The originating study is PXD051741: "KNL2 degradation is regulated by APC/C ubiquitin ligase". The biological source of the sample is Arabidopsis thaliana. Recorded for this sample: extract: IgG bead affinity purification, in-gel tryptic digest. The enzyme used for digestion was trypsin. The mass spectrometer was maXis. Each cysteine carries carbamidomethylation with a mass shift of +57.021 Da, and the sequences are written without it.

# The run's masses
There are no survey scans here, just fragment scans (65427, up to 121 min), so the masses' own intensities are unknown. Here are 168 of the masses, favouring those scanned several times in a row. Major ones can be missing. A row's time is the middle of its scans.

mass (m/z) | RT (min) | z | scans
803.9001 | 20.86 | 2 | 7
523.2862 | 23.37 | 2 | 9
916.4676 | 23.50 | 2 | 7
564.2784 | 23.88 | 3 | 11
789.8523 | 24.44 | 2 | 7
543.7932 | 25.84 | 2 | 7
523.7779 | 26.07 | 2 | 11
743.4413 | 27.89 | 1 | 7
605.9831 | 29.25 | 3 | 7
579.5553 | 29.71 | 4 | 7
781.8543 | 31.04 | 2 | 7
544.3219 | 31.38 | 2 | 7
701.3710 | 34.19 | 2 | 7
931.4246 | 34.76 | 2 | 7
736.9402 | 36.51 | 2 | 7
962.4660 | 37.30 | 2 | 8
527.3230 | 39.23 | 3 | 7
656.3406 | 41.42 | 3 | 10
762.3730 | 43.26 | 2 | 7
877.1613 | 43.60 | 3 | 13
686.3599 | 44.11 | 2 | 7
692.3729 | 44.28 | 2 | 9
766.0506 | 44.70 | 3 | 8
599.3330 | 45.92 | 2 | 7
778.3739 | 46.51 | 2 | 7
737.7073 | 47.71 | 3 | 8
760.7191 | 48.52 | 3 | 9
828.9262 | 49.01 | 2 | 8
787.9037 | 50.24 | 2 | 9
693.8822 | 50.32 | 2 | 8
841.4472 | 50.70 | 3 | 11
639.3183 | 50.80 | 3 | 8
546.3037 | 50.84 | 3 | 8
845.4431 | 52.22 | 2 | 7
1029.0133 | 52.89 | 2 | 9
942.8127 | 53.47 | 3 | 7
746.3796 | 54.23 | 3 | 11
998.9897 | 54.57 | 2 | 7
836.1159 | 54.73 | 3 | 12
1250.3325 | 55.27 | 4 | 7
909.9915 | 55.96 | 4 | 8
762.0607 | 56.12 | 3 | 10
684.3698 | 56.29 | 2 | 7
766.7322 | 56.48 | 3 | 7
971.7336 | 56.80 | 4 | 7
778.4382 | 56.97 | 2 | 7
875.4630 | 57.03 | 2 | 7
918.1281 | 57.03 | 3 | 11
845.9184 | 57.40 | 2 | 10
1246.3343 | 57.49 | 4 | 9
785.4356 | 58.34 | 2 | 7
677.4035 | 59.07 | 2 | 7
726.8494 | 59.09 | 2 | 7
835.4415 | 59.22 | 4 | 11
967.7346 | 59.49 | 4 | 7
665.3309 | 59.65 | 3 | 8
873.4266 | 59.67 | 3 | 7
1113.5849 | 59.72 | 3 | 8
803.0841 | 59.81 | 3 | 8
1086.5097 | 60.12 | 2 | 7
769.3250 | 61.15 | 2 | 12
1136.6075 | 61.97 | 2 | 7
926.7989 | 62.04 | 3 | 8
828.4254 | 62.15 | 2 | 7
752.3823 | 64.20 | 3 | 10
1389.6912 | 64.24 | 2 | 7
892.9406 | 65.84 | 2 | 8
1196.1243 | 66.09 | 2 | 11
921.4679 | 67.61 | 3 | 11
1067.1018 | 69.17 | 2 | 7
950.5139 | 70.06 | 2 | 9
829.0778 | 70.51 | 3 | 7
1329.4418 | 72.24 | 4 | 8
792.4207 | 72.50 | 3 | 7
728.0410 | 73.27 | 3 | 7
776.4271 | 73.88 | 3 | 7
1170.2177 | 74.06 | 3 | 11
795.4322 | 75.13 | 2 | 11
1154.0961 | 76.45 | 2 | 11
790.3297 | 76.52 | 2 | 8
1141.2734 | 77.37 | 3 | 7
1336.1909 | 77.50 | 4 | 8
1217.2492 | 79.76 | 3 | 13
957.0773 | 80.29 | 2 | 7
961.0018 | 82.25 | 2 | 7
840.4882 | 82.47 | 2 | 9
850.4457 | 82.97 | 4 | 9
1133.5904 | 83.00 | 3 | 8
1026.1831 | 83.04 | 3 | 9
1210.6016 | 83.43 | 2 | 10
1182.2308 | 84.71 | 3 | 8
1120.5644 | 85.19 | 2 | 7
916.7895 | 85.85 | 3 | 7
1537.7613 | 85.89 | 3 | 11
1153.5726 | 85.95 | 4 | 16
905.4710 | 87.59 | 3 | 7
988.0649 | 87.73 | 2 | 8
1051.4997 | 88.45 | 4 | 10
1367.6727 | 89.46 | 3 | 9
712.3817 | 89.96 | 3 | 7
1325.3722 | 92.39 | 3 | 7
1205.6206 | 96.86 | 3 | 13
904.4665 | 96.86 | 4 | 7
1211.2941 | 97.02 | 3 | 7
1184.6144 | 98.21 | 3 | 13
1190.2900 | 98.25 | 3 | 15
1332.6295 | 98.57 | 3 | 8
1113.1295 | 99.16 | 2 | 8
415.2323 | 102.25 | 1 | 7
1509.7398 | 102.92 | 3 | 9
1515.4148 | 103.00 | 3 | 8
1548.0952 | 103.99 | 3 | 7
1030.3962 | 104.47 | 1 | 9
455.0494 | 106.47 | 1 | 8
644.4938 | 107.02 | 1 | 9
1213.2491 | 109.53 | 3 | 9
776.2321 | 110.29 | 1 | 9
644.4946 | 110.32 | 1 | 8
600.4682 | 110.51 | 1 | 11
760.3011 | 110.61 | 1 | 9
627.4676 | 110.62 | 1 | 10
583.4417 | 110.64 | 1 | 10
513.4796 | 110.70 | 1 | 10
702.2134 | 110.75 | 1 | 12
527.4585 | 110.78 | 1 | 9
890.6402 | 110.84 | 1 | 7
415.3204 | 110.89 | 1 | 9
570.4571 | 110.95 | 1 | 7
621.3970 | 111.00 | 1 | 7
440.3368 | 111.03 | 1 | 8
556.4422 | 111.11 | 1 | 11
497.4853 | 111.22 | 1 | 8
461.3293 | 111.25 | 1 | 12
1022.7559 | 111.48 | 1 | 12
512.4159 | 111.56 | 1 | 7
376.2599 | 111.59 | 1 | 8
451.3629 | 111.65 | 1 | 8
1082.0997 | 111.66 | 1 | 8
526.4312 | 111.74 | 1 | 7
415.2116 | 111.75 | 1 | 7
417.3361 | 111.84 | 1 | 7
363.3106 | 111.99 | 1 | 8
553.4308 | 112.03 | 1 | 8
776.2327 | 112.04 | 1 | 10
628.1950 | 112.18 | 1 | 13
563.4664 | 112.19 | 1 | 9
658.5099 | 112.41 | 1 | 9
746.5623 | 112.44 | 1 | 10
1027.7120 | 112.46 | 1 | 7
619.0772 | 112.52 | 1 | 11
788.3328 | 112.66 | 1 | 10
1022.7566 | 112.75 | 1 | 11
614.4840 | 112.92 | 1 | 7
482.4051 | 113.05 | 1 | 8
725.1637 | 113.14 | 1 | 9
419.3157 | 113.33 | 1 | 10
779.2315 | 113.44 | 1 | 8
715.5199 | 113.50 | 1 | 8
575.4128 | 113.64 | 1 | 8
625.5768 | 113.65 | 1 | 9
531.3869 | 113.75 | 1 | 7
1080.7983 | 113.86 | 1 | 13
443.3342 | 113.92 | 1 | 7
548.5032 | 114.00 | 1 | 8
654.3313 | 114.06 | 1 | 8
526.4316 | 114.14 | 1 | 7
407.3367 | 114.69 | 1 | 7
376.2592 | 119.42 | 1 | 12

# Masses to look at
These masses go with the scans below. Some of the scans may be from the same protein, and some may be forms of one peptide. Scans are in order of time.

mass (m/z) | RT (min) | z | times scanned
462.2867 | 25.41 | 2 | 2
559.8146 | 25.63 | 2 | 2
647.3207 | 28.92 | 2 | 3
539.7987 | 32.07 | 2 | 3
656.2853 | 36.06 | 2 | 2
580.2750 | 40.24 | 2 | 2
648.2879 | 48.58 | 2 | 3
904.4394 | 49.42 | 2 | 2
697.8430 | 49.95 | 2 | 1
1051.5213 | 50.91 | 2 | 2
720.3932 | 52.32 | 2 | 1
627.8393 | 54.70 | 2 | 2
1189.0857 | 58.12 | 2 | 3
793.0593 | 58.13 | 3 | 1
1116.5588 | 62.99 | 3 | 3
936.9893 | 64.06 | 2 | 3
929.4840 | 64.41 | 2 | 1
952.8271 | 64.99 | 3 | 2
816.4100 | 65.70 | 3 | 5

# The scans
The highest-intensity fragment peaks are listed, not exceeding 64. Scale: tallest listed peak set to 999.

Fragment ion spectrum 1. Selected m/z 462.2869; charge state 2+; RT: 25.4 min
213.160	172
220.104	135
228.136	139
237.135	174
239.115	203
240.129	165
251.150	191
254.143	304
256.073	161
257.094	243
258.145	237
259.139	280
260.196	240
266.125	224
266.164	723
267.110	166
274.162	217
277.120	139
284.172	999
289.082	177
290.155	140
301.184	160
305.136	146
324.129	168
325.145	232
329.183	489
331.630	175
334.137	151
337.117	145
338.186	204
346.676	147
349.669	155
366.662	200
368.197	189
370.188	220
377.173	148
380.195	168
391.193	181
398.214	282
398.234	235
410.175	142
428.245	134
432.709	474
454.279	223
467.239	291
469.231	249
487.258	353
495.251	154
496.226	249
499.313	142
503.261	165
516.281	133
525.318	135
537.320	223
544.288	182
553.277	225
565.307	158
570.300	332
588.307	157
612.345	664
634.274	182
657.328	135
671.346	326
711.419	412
Leading candidate: IVVITNHK
Chance of being right: 45%
Alternative assignments: other (55%)
From: ADP-ribosyl cyclase/cyclic ADP-ribose hydrolase (AN1_LOCUS24457, A0A654G7H0), if the peptide is right
Marked peaks: 213.160 b(2)+, 284.172 y(2)+, 398.214 y(3)+, 612.345 y(5)+, 711.419 y(6)+

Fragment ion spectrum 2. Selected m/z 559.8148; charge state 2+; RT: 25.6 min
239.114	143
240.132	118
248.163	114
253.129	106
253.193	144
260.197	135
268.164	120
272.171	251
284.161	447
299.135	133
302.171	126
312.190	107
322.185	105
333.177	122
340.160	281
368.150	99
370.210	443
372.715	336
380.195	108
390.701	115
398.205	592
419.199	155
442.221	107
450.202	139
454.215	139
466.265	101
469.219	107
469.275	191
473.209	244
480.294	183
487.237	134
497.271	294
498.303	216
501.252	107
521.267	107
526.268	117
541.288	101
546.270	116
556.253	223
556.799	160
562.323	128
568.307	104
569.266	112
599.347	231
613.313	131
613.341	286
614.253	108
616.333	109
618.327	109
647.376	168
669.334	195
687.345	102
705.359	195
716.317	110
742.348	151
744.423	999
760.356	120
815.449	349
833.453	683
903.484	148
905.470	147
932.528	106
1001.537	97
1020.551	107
Leading candidate: VSVSFTHTIK
Chance of being right: 85%
Alternative assignments: other (15%)
From: Phosphoenolpyruvate/phosphate translocator 1, chloroplastic (PPT1, Q8RXN3)
Marked peaks: 260.197 y(2)+, 268.164 b(3)-H2O+, 480.294 y(4)-H2O+, 498.303 y(4)+, 599.347 y(5)+, 833.453 y(7)+, 932.528 y(8)+, 1001.537 y(9)-H2O+

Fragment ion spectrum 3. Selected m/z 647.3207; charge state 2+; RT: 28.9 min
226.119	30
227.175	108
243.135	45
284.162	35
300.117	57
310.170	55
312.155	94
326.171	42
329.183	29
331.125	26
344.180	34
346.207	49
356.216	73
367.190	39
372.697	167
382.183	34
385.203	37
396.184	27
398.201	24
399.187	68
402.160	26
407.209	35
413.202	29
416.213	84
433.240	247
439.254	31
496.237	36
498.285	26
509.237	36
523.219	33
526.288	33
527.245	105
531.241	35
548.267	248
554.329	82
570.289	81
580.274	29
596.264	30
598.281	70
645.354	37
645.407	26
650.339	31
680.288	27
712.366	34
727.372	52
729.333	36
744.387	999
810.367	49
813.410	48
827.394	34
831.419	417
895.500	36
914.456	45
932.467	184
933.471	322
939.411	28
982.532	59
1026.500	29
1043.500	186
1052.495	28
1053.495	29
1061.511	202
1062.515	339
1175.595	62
Leading candidate: QLLETSVSCEK
Chance of being right: 90%
Alternative assignments: nothing close
From: Phytochrome B (PHYB, P14713) (or a close relative)
Marked peaks: 523.219 y(4)+, 810.367 y(7)+, 939.411 y(8)+, 1052.495 y(9)+, 1053.495 y(9)+ 13C

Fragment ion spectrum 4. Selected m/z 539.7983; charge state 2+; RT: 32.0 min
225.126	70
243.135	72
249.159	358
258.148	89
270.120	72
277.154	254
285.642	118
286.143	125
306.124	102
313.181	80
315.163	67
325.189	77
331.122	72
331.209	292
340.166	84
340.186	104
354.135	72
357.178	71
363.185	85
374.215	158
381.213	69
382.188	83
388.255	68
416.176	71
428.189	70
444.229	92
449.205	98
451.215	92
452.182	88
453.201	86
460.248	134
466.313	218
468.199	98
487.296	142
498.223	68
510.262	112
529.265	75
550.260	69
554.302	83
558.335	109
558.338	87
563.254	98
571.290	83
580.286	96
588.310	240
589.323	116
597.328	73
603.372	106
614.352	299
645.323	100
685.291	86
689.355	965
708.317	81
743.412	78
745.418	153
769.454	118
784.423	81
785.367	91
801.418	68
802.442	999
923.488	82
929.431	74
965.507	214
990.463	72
Leading candidate: LYITQEGVR
Chance of being right: 99%
Alternative assignments: nothing close
From: AP-2 complex subunit mu (AP2M, O23140)
Marked peaks: 249.159 a(2)+, 277.154 b(2)+, 286.143 y(5)-NH3++, 331.209 y(3)+, 416.176 int. TQEG, 460.248 y(4)+, 571.290 y(5)-NH3+, 588.310 y(5)+, 689.355 y(6)+, 784.423 y(7)-H2O+, 802.442 y(7)+, 965.507 y(8)+

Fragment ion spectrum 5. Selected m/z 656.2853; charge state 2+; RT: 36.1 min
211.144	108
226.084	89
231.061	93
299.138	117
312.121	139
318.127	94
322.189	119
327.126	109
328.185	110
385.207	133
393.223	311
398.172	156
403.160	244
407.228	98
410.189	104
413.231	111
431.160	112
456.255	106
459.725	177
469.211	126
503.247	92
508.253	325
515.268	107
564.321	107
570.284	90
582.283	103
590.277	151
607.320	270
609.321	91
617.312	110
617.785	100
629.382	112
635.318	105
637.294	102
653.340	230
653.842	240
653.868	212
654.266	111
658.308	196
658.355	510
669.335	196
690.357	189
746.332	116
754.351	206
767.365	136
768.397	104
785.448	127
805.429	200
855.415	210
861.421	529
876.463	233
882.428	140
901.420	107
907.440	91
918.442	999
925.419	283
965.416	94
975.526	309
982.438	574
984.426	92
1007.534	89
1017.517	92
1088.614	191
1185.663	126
Leading candidate: DDVGGNM(ox)VDAFR
Chance of being right: 99%
Alternative assignments: nothing close
From: AP-2 complex subunit mu (AP2M, O23140)
Marked peaks: 231.061 b(2)+, 312.121 b(3)-H2O+, 322.189 y(2)+, 393.223 y(3)+, 508.253 y(4)+, 607.320 y(5)+, 690.357 y(6)-CH4SO+, 754.351 y(6)+, 861.421 y(8)-CH4SO+, 918.442 y(9)-CH4SO+, 925.419 y(8)+, 965.416 y(9)-NH3+, 982.438 y(9)+, 1017.517 y(10)-CH4SO+

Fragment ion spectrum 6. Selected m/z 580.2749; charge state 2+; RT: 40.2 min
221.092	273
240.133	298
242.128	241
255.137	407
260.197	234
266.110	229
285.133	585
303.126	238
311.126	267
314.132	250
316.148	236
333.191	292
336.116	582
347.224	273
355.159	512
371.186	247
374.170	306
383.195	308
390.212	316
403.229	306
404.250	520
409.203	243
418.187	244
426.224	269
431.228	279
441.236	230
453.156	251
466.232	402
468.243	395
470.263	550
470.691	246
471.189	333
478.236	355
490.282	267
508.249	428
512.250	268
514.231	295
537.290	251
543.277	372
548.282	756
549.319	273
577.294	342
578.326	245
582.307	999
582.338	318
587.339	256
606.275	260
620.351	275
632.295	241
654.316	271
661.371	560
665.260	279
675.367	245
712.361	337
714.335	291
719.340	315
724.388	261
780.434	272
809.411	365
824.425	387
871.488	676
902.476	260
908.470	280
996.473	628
Leading candidate: YGDYISAGWK
Chance of being right: 99%
Alternative assignments: nothing close
From: ARF guanine-nucleotide exchange factor GNL1 (GNL1, Q9FLY5)
Marked peaks: 221.092 b(2)+, 333.191 y(2)+, 336.116 b(3)+, 390.212 y(3)+, 548.282 y(5)+, 661.371 y(6)+, 824.425 y(7)+, 996.473 y(9)+

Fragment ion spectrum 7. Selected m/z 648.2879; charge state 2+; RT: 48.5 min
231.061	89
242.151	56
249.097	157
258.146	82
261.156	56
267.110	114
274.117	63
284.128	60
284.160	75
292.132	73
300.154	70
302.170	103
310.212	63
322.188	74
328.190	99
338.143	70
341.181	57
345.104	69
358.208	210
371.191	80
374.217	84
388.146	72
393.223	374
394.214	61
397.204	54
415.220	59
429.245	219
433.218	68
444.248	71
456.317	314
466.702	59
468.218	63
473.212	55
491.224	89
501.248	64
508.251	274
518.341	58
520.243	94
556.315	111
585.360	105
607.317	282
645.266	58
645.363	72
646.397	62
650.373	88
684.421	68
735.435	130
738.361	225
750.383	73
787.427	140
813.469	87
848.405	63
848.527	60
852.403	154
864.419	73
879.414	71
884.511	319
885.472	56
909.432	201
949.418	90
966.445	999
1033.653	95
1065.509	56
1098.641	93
Compared with scan 5, the neutral mass is about 15.99 Da lighter. Recurring here: that scan's b(2)+, y(2)+, y(3)+, y(4)+ and y(5)+. Moved by the same mass: scan 5's y(6)+ to 738.361, y(8)+ to 909.432, y(9)+ to 966.445.
Leading candidate: DDVGGNMVDAFR
Chance of being right: 99%
Alternative assignments: nothing close
From: AP-2 complex subunit mu (AP2M, O23140)
Marked peaks: 231.061 b(2)+, 322.188 y(2)+, 393.223 y(3)+, 491.224 y(4)-NH3+, 508.251 y(4)+, 607.317 y(5)+, 738.361 y(6)+, 852.403 y(7)+, 909.432 y(8)+, 949.418 y(9)-NH3+, 966.445 y(9)+, 1065.509 y(10)+

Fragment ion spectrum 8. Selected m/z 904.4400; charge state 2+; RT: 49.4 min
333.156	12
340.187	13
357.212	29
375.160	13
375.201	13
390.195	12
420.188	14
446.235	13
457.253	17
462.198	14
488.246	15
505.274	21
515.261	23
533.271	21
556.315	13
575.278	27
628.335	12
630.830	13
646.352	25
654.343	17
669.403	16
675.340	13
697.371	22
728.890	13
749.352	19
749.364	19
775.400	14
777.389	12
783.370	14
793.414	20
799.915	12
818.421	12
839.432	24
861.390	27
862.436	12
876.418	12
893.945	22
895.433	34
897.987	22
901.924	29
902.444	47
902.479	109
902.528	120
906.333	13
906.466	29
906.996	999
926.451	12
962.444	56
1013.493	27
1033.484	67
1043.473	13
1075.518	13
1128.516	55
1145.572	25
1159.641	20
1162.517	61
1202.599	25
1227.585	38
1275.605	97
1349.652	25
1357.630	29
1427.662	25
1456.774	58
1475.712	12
Leading candidate: FANSLLEATDLNEDQK
Chance of being right: 99%
Alternative assignments: nothing close
From: Phytochrome B (PHYB, P14713)
Marked peaks: 333.156 b(3)+, 390.195 y(3)+, 420.188 b(4)+, 505.274 a(5)+, 515.261 b(5)-H2O+, 533.271 b(5)+, 628.335 b(6)-H2O+, 646.352 b(6)+, 775.400 b(7)+, 861.390 y(7)+, 895.433 p-H2O++, 962.444 y(8)+, 1033.484 y(9)+, 1162.517 y(10)+, 1275.605 y(11)+, 1475.712 y(13)+

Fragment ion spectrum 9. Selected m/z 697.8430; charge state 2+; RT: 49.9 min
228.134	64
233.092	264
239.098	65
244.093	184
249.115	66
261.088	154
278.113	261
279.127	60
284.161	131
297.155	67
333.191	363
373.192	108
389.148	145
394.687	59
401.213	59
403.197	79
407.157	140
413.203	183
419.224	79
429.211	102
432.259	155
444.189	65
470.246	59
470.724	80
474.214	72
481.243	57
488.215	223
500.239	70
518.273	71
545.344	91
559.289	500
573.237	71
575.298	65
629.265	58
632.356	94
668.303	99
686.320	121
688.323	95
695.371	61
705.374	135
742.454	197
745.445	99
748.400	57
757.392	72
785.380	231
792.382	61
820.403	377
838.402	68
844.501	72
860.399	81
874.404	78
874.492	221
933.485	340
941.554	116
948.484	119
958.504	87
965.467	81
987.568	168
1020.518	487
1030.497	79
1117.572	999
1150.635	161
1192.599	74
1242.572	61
Leading candidate: YNPSIDCLVWK
Chance of being right: 99%
Alternative assignments: nothing close
From: AP-2 complex subunit mu (AP2M, O23140)
Marked peaks: 261.088 b(2)-NH3+, 278.113 b(2)+, 333.191 y(2)+, 373.192 int. CLV, 389.148 int. IDC, 413.203 int. PSID, 432.259 y(3)+, 444.189 b(4)-H2O+, 488.215 int. DCLV, 545.344 y(4)+, 559.289 y(9)++, 573.237 int. PSIDC, 686.320 int. PSIDCL, 705.374 y(5)+, 820.403 y(6)+, 933.485 y(7)+, 1020.518 y(8)+, 1117.572 y(9)+

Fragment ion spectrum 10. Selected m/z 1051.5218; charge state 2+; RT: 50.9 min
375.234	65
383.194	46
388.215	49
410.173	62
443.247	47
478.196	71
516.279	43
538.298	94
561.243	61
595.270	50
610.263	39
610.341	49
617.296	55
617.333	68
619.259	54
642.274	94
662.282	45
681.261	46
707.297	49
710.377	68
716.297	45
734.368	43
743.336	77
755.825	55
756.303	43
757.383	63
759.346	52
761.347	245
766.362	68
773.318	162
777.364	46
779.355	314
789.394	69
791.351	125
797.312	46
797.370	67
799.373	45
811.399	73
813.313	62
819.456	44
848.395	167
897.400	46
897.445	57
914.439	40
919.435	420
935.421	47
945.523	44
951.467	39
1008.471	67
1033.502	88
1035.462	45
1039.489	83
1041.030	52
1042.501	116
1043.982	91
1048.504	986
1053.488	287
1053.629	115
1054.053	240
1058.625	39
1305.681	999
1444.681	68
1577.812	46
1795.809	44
Leading candidate: TTTYGSSVPEQQITAYLSR
Chance of being right: 60%
Alternative assignments: other (40%)
From: Phytochrome B (PHYB, P14713), if the peptide is right
Marked peaks: 375.234 y(3)+, 538.298 y(4)+, 710.377 y(6)+, 779.355 b(8)-H2O+, 797.370 b(8)+, 1042.501 p-H2O++, 1305.681 y(11)+

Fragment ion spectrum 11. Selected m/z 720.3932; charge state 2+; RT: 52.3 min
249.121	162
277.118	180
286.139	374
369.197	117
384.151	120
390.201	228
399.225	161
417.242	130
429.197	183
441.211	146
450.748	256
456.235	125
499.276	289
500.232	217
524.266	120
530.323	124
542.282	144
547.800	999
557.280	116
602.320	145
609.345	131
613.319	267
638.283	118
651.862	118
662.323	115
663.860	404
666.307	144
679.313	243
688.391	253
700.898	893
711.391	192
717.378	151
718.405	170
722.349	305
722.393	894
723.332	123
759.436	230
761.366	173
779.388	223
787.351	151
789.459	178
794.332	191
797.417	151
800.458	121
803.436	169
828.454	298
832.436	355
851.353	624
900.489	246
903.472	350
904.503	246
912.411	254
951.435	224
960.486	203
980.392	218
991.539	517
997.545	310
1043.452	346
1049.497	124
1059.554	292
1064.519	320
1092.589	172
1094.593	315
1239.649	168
Leading candidate: SLFTSSSSILLER
Chance of being right: 90%
Alternative assignments: nothing close
From: Phytochrome B (PHYB, P14713)
Marked peaks: 399.225 y(3)-H2O+, 417.242 y(3)+, 530.323 y(4)+, 711.391 p-H2O++, 800.458 y(7)-NH3+, 904.503 y(8)+, 991.539 y(9)+, 1092.589 y(10)+, 1239.649 y(11)+

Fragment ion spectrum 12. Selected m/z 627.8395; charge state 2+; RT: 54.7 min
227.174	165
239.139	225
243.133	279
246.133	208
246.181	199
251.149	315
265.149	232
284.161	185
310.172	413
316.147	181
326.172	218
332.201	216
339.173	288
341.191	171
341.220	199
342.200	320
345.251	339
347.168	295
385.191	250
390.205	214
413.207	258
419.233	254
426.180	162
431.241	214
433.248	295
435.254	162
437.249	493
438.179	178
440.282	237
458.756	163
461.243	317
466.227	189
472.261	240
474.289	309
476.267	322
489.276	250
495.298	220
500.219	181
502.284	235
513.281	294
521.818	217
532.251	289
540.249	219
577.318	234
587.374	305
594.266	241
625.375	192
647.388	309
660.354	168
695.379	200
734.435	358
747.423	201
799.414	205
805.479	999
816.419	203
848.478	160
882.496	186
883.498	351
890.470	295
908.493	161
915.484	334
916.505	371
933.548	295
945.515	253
Leading candidate: SSFQAFLEVVK
Chance of being right: 99%
Alternative assignments: nothing close
From: Phytochrome B (PHYB, P14713)
Marked peaks: 246.181 y(2)+, 342.200 int. LEV, 345.251 y(3)+, 347.168 int. FQA, 458.756 y(8)-NH3++, 474.289 y(4)+, 587.374 y(5)+, 734.435 y(6)+, 805.479 y(7)+, 916.505 y(8)-NH3+, 933.548 y(8)+
Apparently also in the isolation window: VETGMIKPGMVVTFAPTGLTTEVK, charge 4, m/z 627.34; its peaks: 476.267 y(4)+, 577.318 y(5)+, 747.423 y(7)+, 945.515 y(9)+

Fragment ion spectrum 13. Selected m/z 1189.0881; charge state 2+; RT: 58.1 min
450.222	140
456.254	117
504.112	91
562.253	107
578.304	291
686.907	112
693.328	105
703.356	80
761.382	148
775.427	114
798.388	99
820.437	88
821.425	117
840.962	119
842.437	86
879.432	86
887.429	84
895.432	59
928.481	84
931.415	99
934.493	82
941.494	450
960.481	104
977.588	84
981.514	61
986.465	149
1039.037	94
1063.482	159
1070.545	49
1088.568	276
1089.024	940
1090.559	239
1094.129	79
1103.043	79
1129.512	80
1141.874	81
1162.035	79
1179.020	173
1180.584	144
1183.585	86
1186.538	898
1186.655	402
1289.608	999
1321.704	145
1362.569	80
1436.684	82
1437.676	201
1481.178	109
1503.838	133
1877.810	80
Leading candidate: ISPSLQSEVFPQEELDQFQR
Chance of being right: 90%
Alternative assignments: nothing close
From: ARF guanine-nucleotide exchange factor GNL1 (GNL1, Q9FLY5)
Marked peaks: 578.304 y(4)+, 693.328 y(5)+, 842.437 b(8)+, 941.494 b(9)+, 1070.545 b(10)-H2O+, 1088.568 b(10)+, 1089.024 y(18)++, 1180.584 p-NH3++, 1289.608 y(10)+, 1436.684 y(11)+

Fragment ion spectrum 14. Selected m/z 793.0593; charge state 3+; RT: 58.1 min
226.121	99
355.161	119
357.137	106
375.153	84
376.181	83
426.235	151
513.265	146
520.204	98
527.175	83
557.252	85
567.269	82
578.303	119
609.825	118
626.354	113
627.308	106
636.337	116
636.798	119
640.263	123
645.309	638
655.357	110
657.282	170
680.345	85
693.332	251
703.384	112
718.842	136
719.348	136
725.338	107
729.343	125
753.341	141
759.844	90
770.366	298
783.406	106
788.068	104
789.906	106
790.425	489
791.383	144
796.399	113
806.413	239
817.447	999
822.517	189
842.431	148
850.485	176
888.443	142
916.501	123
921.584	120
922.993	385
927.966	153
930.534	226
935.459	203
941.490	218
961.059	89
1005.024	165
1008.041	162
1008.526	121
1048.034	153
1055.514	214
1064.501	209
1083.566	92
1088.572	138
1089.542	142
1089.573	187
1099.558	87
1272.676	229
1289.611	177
Same neutral mass as scan 13, at another charge and at about the same time. Recurring here: scan 13's b(8)+, b(9)+, b(10)+, y(4)+, y(5)+ and y(10)+.
Leading candidate: ISPSLQSEVFPQEELDQFQR
Chance of being right: 90%
Alternative assignments: nothing close
From: ARF guanine-nucleotide exchange factor GNL1 (GNL1, Q9FLY5)
Marked peaks: 355.161 int. PQE, 426.235 int. PSLQ, 513.265 int. PSLQS, 578.303 y(4)+, 626.354 b(6)+, 636.798 y(10)-NH3++, 645.309 y(10)++, 693.332 y(5)+, 718.842 y(11)++, 719.348 y(11)++ 13C, 806.413 y(6)+, 842.431 b(8)+, 935.459 y(7)+, 941.490 b(9)+, 1064.501 y(8)+, 1088.572 b(10)+, 1089.573 b(10)+ 13C, 1289.611 y(10)+

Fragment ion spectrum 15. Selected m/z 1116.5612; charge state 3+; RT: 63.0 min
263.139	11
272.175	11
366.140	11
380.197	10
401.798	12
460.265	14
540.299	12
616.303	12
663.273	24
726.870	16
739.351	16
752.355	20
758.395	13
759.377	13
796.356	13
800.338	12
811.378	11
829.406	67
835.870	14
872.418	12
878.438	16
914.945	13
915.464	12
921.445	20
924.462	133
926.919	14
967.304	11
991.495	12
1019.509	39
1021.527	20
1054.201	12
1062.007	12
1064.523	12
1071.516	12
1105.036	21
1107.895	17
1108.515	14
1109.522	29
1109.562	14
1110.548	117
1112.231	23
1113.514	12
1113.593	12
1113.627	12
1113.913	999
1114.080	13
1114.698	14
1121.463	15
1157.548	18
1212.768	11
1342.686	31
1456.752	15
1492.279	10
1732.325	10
Leading candidate: no peptide assigned

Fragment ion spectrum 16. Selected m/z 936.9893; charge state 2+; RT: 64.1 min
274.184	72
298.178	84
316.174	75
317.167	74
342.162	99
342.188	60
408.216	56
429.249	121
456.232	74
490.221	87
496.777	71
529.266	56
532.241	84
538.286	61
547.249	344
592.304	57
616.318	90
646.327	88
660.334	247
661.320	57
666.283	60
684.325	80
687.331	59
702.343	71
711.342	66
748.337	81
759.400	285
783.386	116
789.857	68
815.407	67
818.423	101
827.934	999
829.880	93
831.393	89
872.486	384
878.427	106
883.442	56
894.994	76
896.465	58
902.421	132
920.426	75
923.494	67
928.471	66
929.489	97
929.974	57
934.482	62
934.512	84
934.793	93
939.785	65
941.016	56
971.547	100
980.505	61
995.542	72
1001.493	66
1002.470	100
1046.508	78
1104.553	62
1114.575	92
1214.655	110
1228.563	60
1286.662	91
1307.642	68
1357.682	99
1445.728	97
Leading candidate: FAPLSADEAVLVLGEDAR
Chance of being right: 99%
Alternative assignments: nothing close
From: ARF guanine-nucleotide exchange factor GNL1 (GNL1, Q9FLY5)
Marked peaks: 298.178 int. PLS, 429.249 b(4)+, 490.221 y(4)+, 547.249 y(5)+, 660.334 y(6)+, 684.325 b(7)-H2O+, 702.343 b(7)+, 759.400 y(7)+, 827.934 y(16)++, 831.393 b(8)+, 872.486 y(8)+, 902.421 b(9)+, 928.471 p-NH3++, 971.547 y(9)+, 1001.493 b(10)+, 1114.575 b(11)+, 1286.662 y(12)+, 1357.682 y(13)+

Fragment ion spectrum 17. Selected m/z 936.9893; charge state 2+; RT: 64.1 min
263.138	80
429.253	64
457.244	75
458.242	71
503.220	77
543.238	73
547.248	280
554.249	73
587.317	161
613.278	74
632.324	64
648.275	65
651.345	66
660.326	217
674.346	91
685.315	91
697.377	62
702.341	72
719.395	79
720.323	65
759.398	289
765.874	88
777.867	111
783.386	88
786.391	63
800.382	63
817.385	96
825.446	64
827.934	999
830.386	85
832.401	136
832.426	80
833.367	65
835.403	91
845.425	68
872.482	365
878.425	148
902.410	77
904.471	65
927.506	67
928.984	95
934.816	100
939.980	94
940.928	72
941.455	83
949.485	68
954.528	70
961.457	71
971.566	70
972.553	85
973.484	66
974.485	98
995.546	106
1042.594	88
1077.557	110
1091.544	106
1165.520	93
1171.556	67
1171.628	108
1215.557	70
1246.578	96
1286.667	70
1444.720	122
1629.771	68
The same precursor as scan 16 and at about the same time. Recurring here: that scan's b(9)+, y(5)+, y(6)+, y(7)+, y(8)+, y(9)+, y(12)+ and y(16)++.
Leading candidate: FAPLSADEAVLVLGEDAR
Chance of being right: 99%
Alternative assignments: nothing close
From: ARF guanine-nucleotide exchange factor GNL1 (GNL1, Q9FLY5)
Marked peaks: 429.253 b(4)+, 547.248 y(5)+, 587.317 b(6)+, 613.278 int. PLSADE, 660.326 y(6)+, 674.346 a(7)+, 702.341 b(7)+, 759.398 y(7)+, 827.934 y(16)++, 872.482 y(8)+, 902.410 b(9)+, 954.528 y(9)-NH3+, 971.566 y(9)+, 1042.594 y(10)+, 1171.628 y(11)+, 1286.667 y(12)+, 1444.720 y(14)+

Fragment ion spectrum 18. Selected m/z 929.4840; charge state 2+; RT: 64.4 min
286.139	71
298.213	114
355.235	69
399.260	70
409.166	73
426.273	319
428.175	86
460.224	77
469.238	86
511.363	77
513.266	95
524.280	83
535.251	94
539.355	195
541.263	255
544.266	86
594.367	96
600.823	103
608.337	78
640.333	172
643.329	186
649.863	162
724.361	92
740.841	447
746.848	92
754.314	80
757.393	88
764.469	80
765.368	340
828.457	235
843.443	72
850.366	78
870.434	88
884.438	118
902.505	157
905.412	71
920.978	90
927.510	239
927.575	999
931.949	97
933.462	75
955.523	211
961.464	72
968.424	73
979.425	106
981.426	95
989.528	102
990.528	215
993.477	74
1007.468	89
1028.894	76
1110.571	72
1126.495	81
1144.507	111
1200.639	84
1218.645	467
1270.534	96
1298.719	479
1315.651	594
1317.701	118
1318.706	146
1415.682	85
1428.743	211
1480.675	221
Leading candidate: DSPAGIVTQSPSIMDLVK
Chance of being right: 90%
Alternative assignments: nothing close
From: Phytochrome B (PHYB, P14713)
Marked peaks: 428.175 b(5)+, 513.266 a(6)+, 541.263 b(6)+, 600.823 y(11)-H2O++, 640.333 b(7)+, 828.457 y(16)++, 902.505 y(8)+, 920.978 p-NH3++, 989.528 y(9)+, 1200.639 y(11)-H2O+, 1218.645 y(11)+, 1317.701 y(12)+, 1318.706 y(12)+ 13C

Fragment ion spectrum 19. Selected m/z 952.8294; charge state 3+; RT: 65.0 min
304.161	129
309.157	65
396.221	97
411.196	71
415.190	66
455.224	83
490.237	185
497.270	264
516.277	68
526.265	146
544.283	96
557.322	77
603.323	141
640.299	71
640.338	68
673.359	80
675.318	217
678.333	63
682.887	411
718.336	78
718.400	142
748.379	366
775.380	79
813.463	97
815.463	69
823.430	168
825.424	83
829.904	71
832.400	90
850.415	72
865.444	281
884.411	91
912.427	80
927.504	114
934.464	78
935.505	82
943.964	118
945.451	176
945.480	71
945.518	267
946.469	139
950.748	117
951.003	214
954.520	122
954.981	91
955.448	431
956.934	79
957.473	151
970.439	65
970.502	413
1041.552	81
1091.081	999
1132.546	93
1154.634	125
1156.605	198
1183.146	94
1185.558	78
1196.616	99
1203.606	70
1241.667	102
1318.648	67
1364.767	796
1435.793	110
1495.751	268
Leading candidate: EMLGIMPQSVPTLEKPEILAMGTDVR picked at isotope +1
Chance of being right: 25%
Alternative assignments: EMLGLMPQSVPTLEKPEILAMGTDVR picked at isotope +1 (25%); other (50%)
I/L variants: identical fragment masses.
From: Phytochrome B (PHYB, P14713), if the peptide is right
Marked peaks (best match): 526.265 b(5)-H2O+, 544.283 b(5)+, 675.318 b(6)+, 678.333 y(6)+, 970.439 b(9)-NH3+, 1091.081 y(20)++, 1156.605 y(21)++, 1241.667 y(23)++

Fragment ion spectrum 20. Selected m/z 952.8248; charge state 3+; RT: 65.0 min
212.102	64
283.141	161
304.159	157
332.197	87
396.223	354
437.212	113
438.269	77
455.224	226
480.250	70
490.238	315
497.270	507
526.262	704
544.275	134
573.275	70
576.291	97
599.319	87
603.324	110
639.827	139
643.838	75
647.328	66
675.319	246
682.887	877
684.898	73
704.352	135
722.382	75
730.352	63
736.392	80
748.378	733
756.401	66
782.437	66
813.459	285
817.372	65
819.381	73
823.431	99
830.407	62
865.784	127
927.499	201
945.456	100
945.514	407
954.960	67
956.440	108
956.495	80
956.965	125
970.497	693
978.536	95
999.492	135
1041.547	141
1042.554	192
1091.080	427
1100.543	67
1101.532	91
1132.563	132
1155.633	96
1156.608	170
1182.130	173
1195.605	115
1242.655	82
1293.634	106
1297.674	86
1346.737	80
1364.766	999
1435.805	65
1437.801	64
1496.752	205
Leading candidate: EMLGIMPQSVPTLEKPEILAMGTDVR picked at isotope +1
Chance of being right: 20%
Alternative assignments: EMLGLMPQSVPTLEKPEILAMGTDVR picked at isotope +1 (20%); other (60%)
I/L variants: identical fragment masses.
From: Phytochrome B (PHYB, P14713), if the peptide is right
Marked peaks (best match): 526.262 b(5)-H2O+, 544.275 b(5)+, 647.328 a(6)+, 675.319 b(6)+, 978.536 y(18)++, 1042.554 y(19)++, 1091.080 y(20)++, 1156.608 y(21)++

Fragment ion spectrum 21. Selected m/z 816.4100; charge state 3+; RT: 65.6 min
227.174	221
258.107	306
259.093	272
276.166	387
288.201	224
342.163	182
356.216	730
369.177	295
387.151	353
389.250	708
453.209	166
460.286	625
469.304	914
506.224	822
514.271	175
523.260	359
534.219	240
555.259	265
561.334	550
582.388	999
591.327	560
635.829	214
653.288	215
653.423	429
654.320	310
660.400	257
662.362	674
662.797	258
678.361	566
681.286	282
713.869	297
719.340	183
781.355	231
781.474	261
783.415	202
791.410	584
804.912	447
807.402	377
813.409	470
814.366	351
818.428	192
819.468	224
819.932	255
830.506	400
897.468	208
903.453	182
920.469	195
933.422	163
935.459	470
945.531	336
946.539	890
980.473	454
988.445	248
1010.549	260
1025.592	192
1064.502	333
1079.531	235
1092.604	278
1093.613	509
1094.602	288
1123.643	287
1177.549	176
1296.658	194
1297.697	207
Leading candidate: unassigned

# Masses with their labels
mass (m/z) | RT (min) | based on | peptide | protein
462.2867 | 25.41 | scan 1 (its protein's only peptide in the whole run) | IVVITNHK (only a guess) | ADP-ribosyl cyclase/cyclic ADP-ribose hydrolase (A0A654G7H0), if the peptide is right (rests on one peptide)
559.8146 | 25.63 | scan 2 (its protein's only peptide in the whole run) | VSVSFTHTIK | PPT1 (rests on one peptide)
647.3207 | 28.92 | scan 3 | QLLETSVSCEK | PHYB (or a close relative)
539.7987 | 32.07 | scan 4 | LYITQEGVR | AP2M
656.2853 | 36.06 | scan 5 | DDVGGNM(ox)VDAFR | AP2M
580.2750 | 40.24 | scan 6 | YGDYISAGWK | GNL1
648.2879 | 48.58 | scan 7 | DDVGGNMVDAFR | AP2M
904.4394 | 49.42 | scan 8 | FANSLLEATDLNEDQK | PHYB
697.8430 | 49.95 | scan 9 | YNPSIDCLVWK | AP2M
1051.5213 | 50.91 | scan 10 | TTTYGSSVPEQQITAYLSR (uncertain) | PHYB, if the peptide is right
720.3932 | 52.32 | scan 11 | SLFTSSSSILLER | PHYB
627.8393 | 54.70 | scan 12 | SSFQAFLEVVK | PHYB
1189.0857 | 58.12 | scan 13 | ISPSLQSEVFPQEELDQFQR | GNL1
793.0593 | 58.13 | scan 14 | ISPSLQSEVFPQEELDQFQR | GNL1
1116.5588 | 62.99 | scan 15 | no label | -
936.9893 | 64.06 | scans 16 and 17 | FAPLSADEAVLVLGEDAR | GNL1
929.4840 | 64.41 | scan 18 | DSPAGIVTQSPSIMDLVK | PHYB
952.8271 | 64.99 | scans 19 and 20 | EMLGIMPQSVPTLEKPEILAMGTDVR picked at isotope +1 (only a guess) | PHYB, if the peptide is right
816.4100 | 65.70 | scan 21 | no label | -

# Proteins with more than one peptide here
- Scans 3, 8, 11, 12 and 18: 5 peptides of Phytochrome B (PHYB, P14713). These scans cover residues 165-177, 458-475, 583-593 and 948-974 of its 1172 residues. 1 of the peptides could also come from a close relative. Scans 10, 19 and 20 may belong here too.
- Scans 4, 5, 7 and 9: 3 peptides of AP-2 complex subunit mu (AP2M, O23140). These scans cover residues 25-36, 135-143 and 349-359 of its 438 residues.
- Scans 6, 13, 14, 16 and 17: 3 peptides of ARF guanine-nucleotide exchange factor GNL1 (GNL1, Q9FLY5). These scans cover residues 851-868, 883-892 and 1409-1428 of its 1443 residues.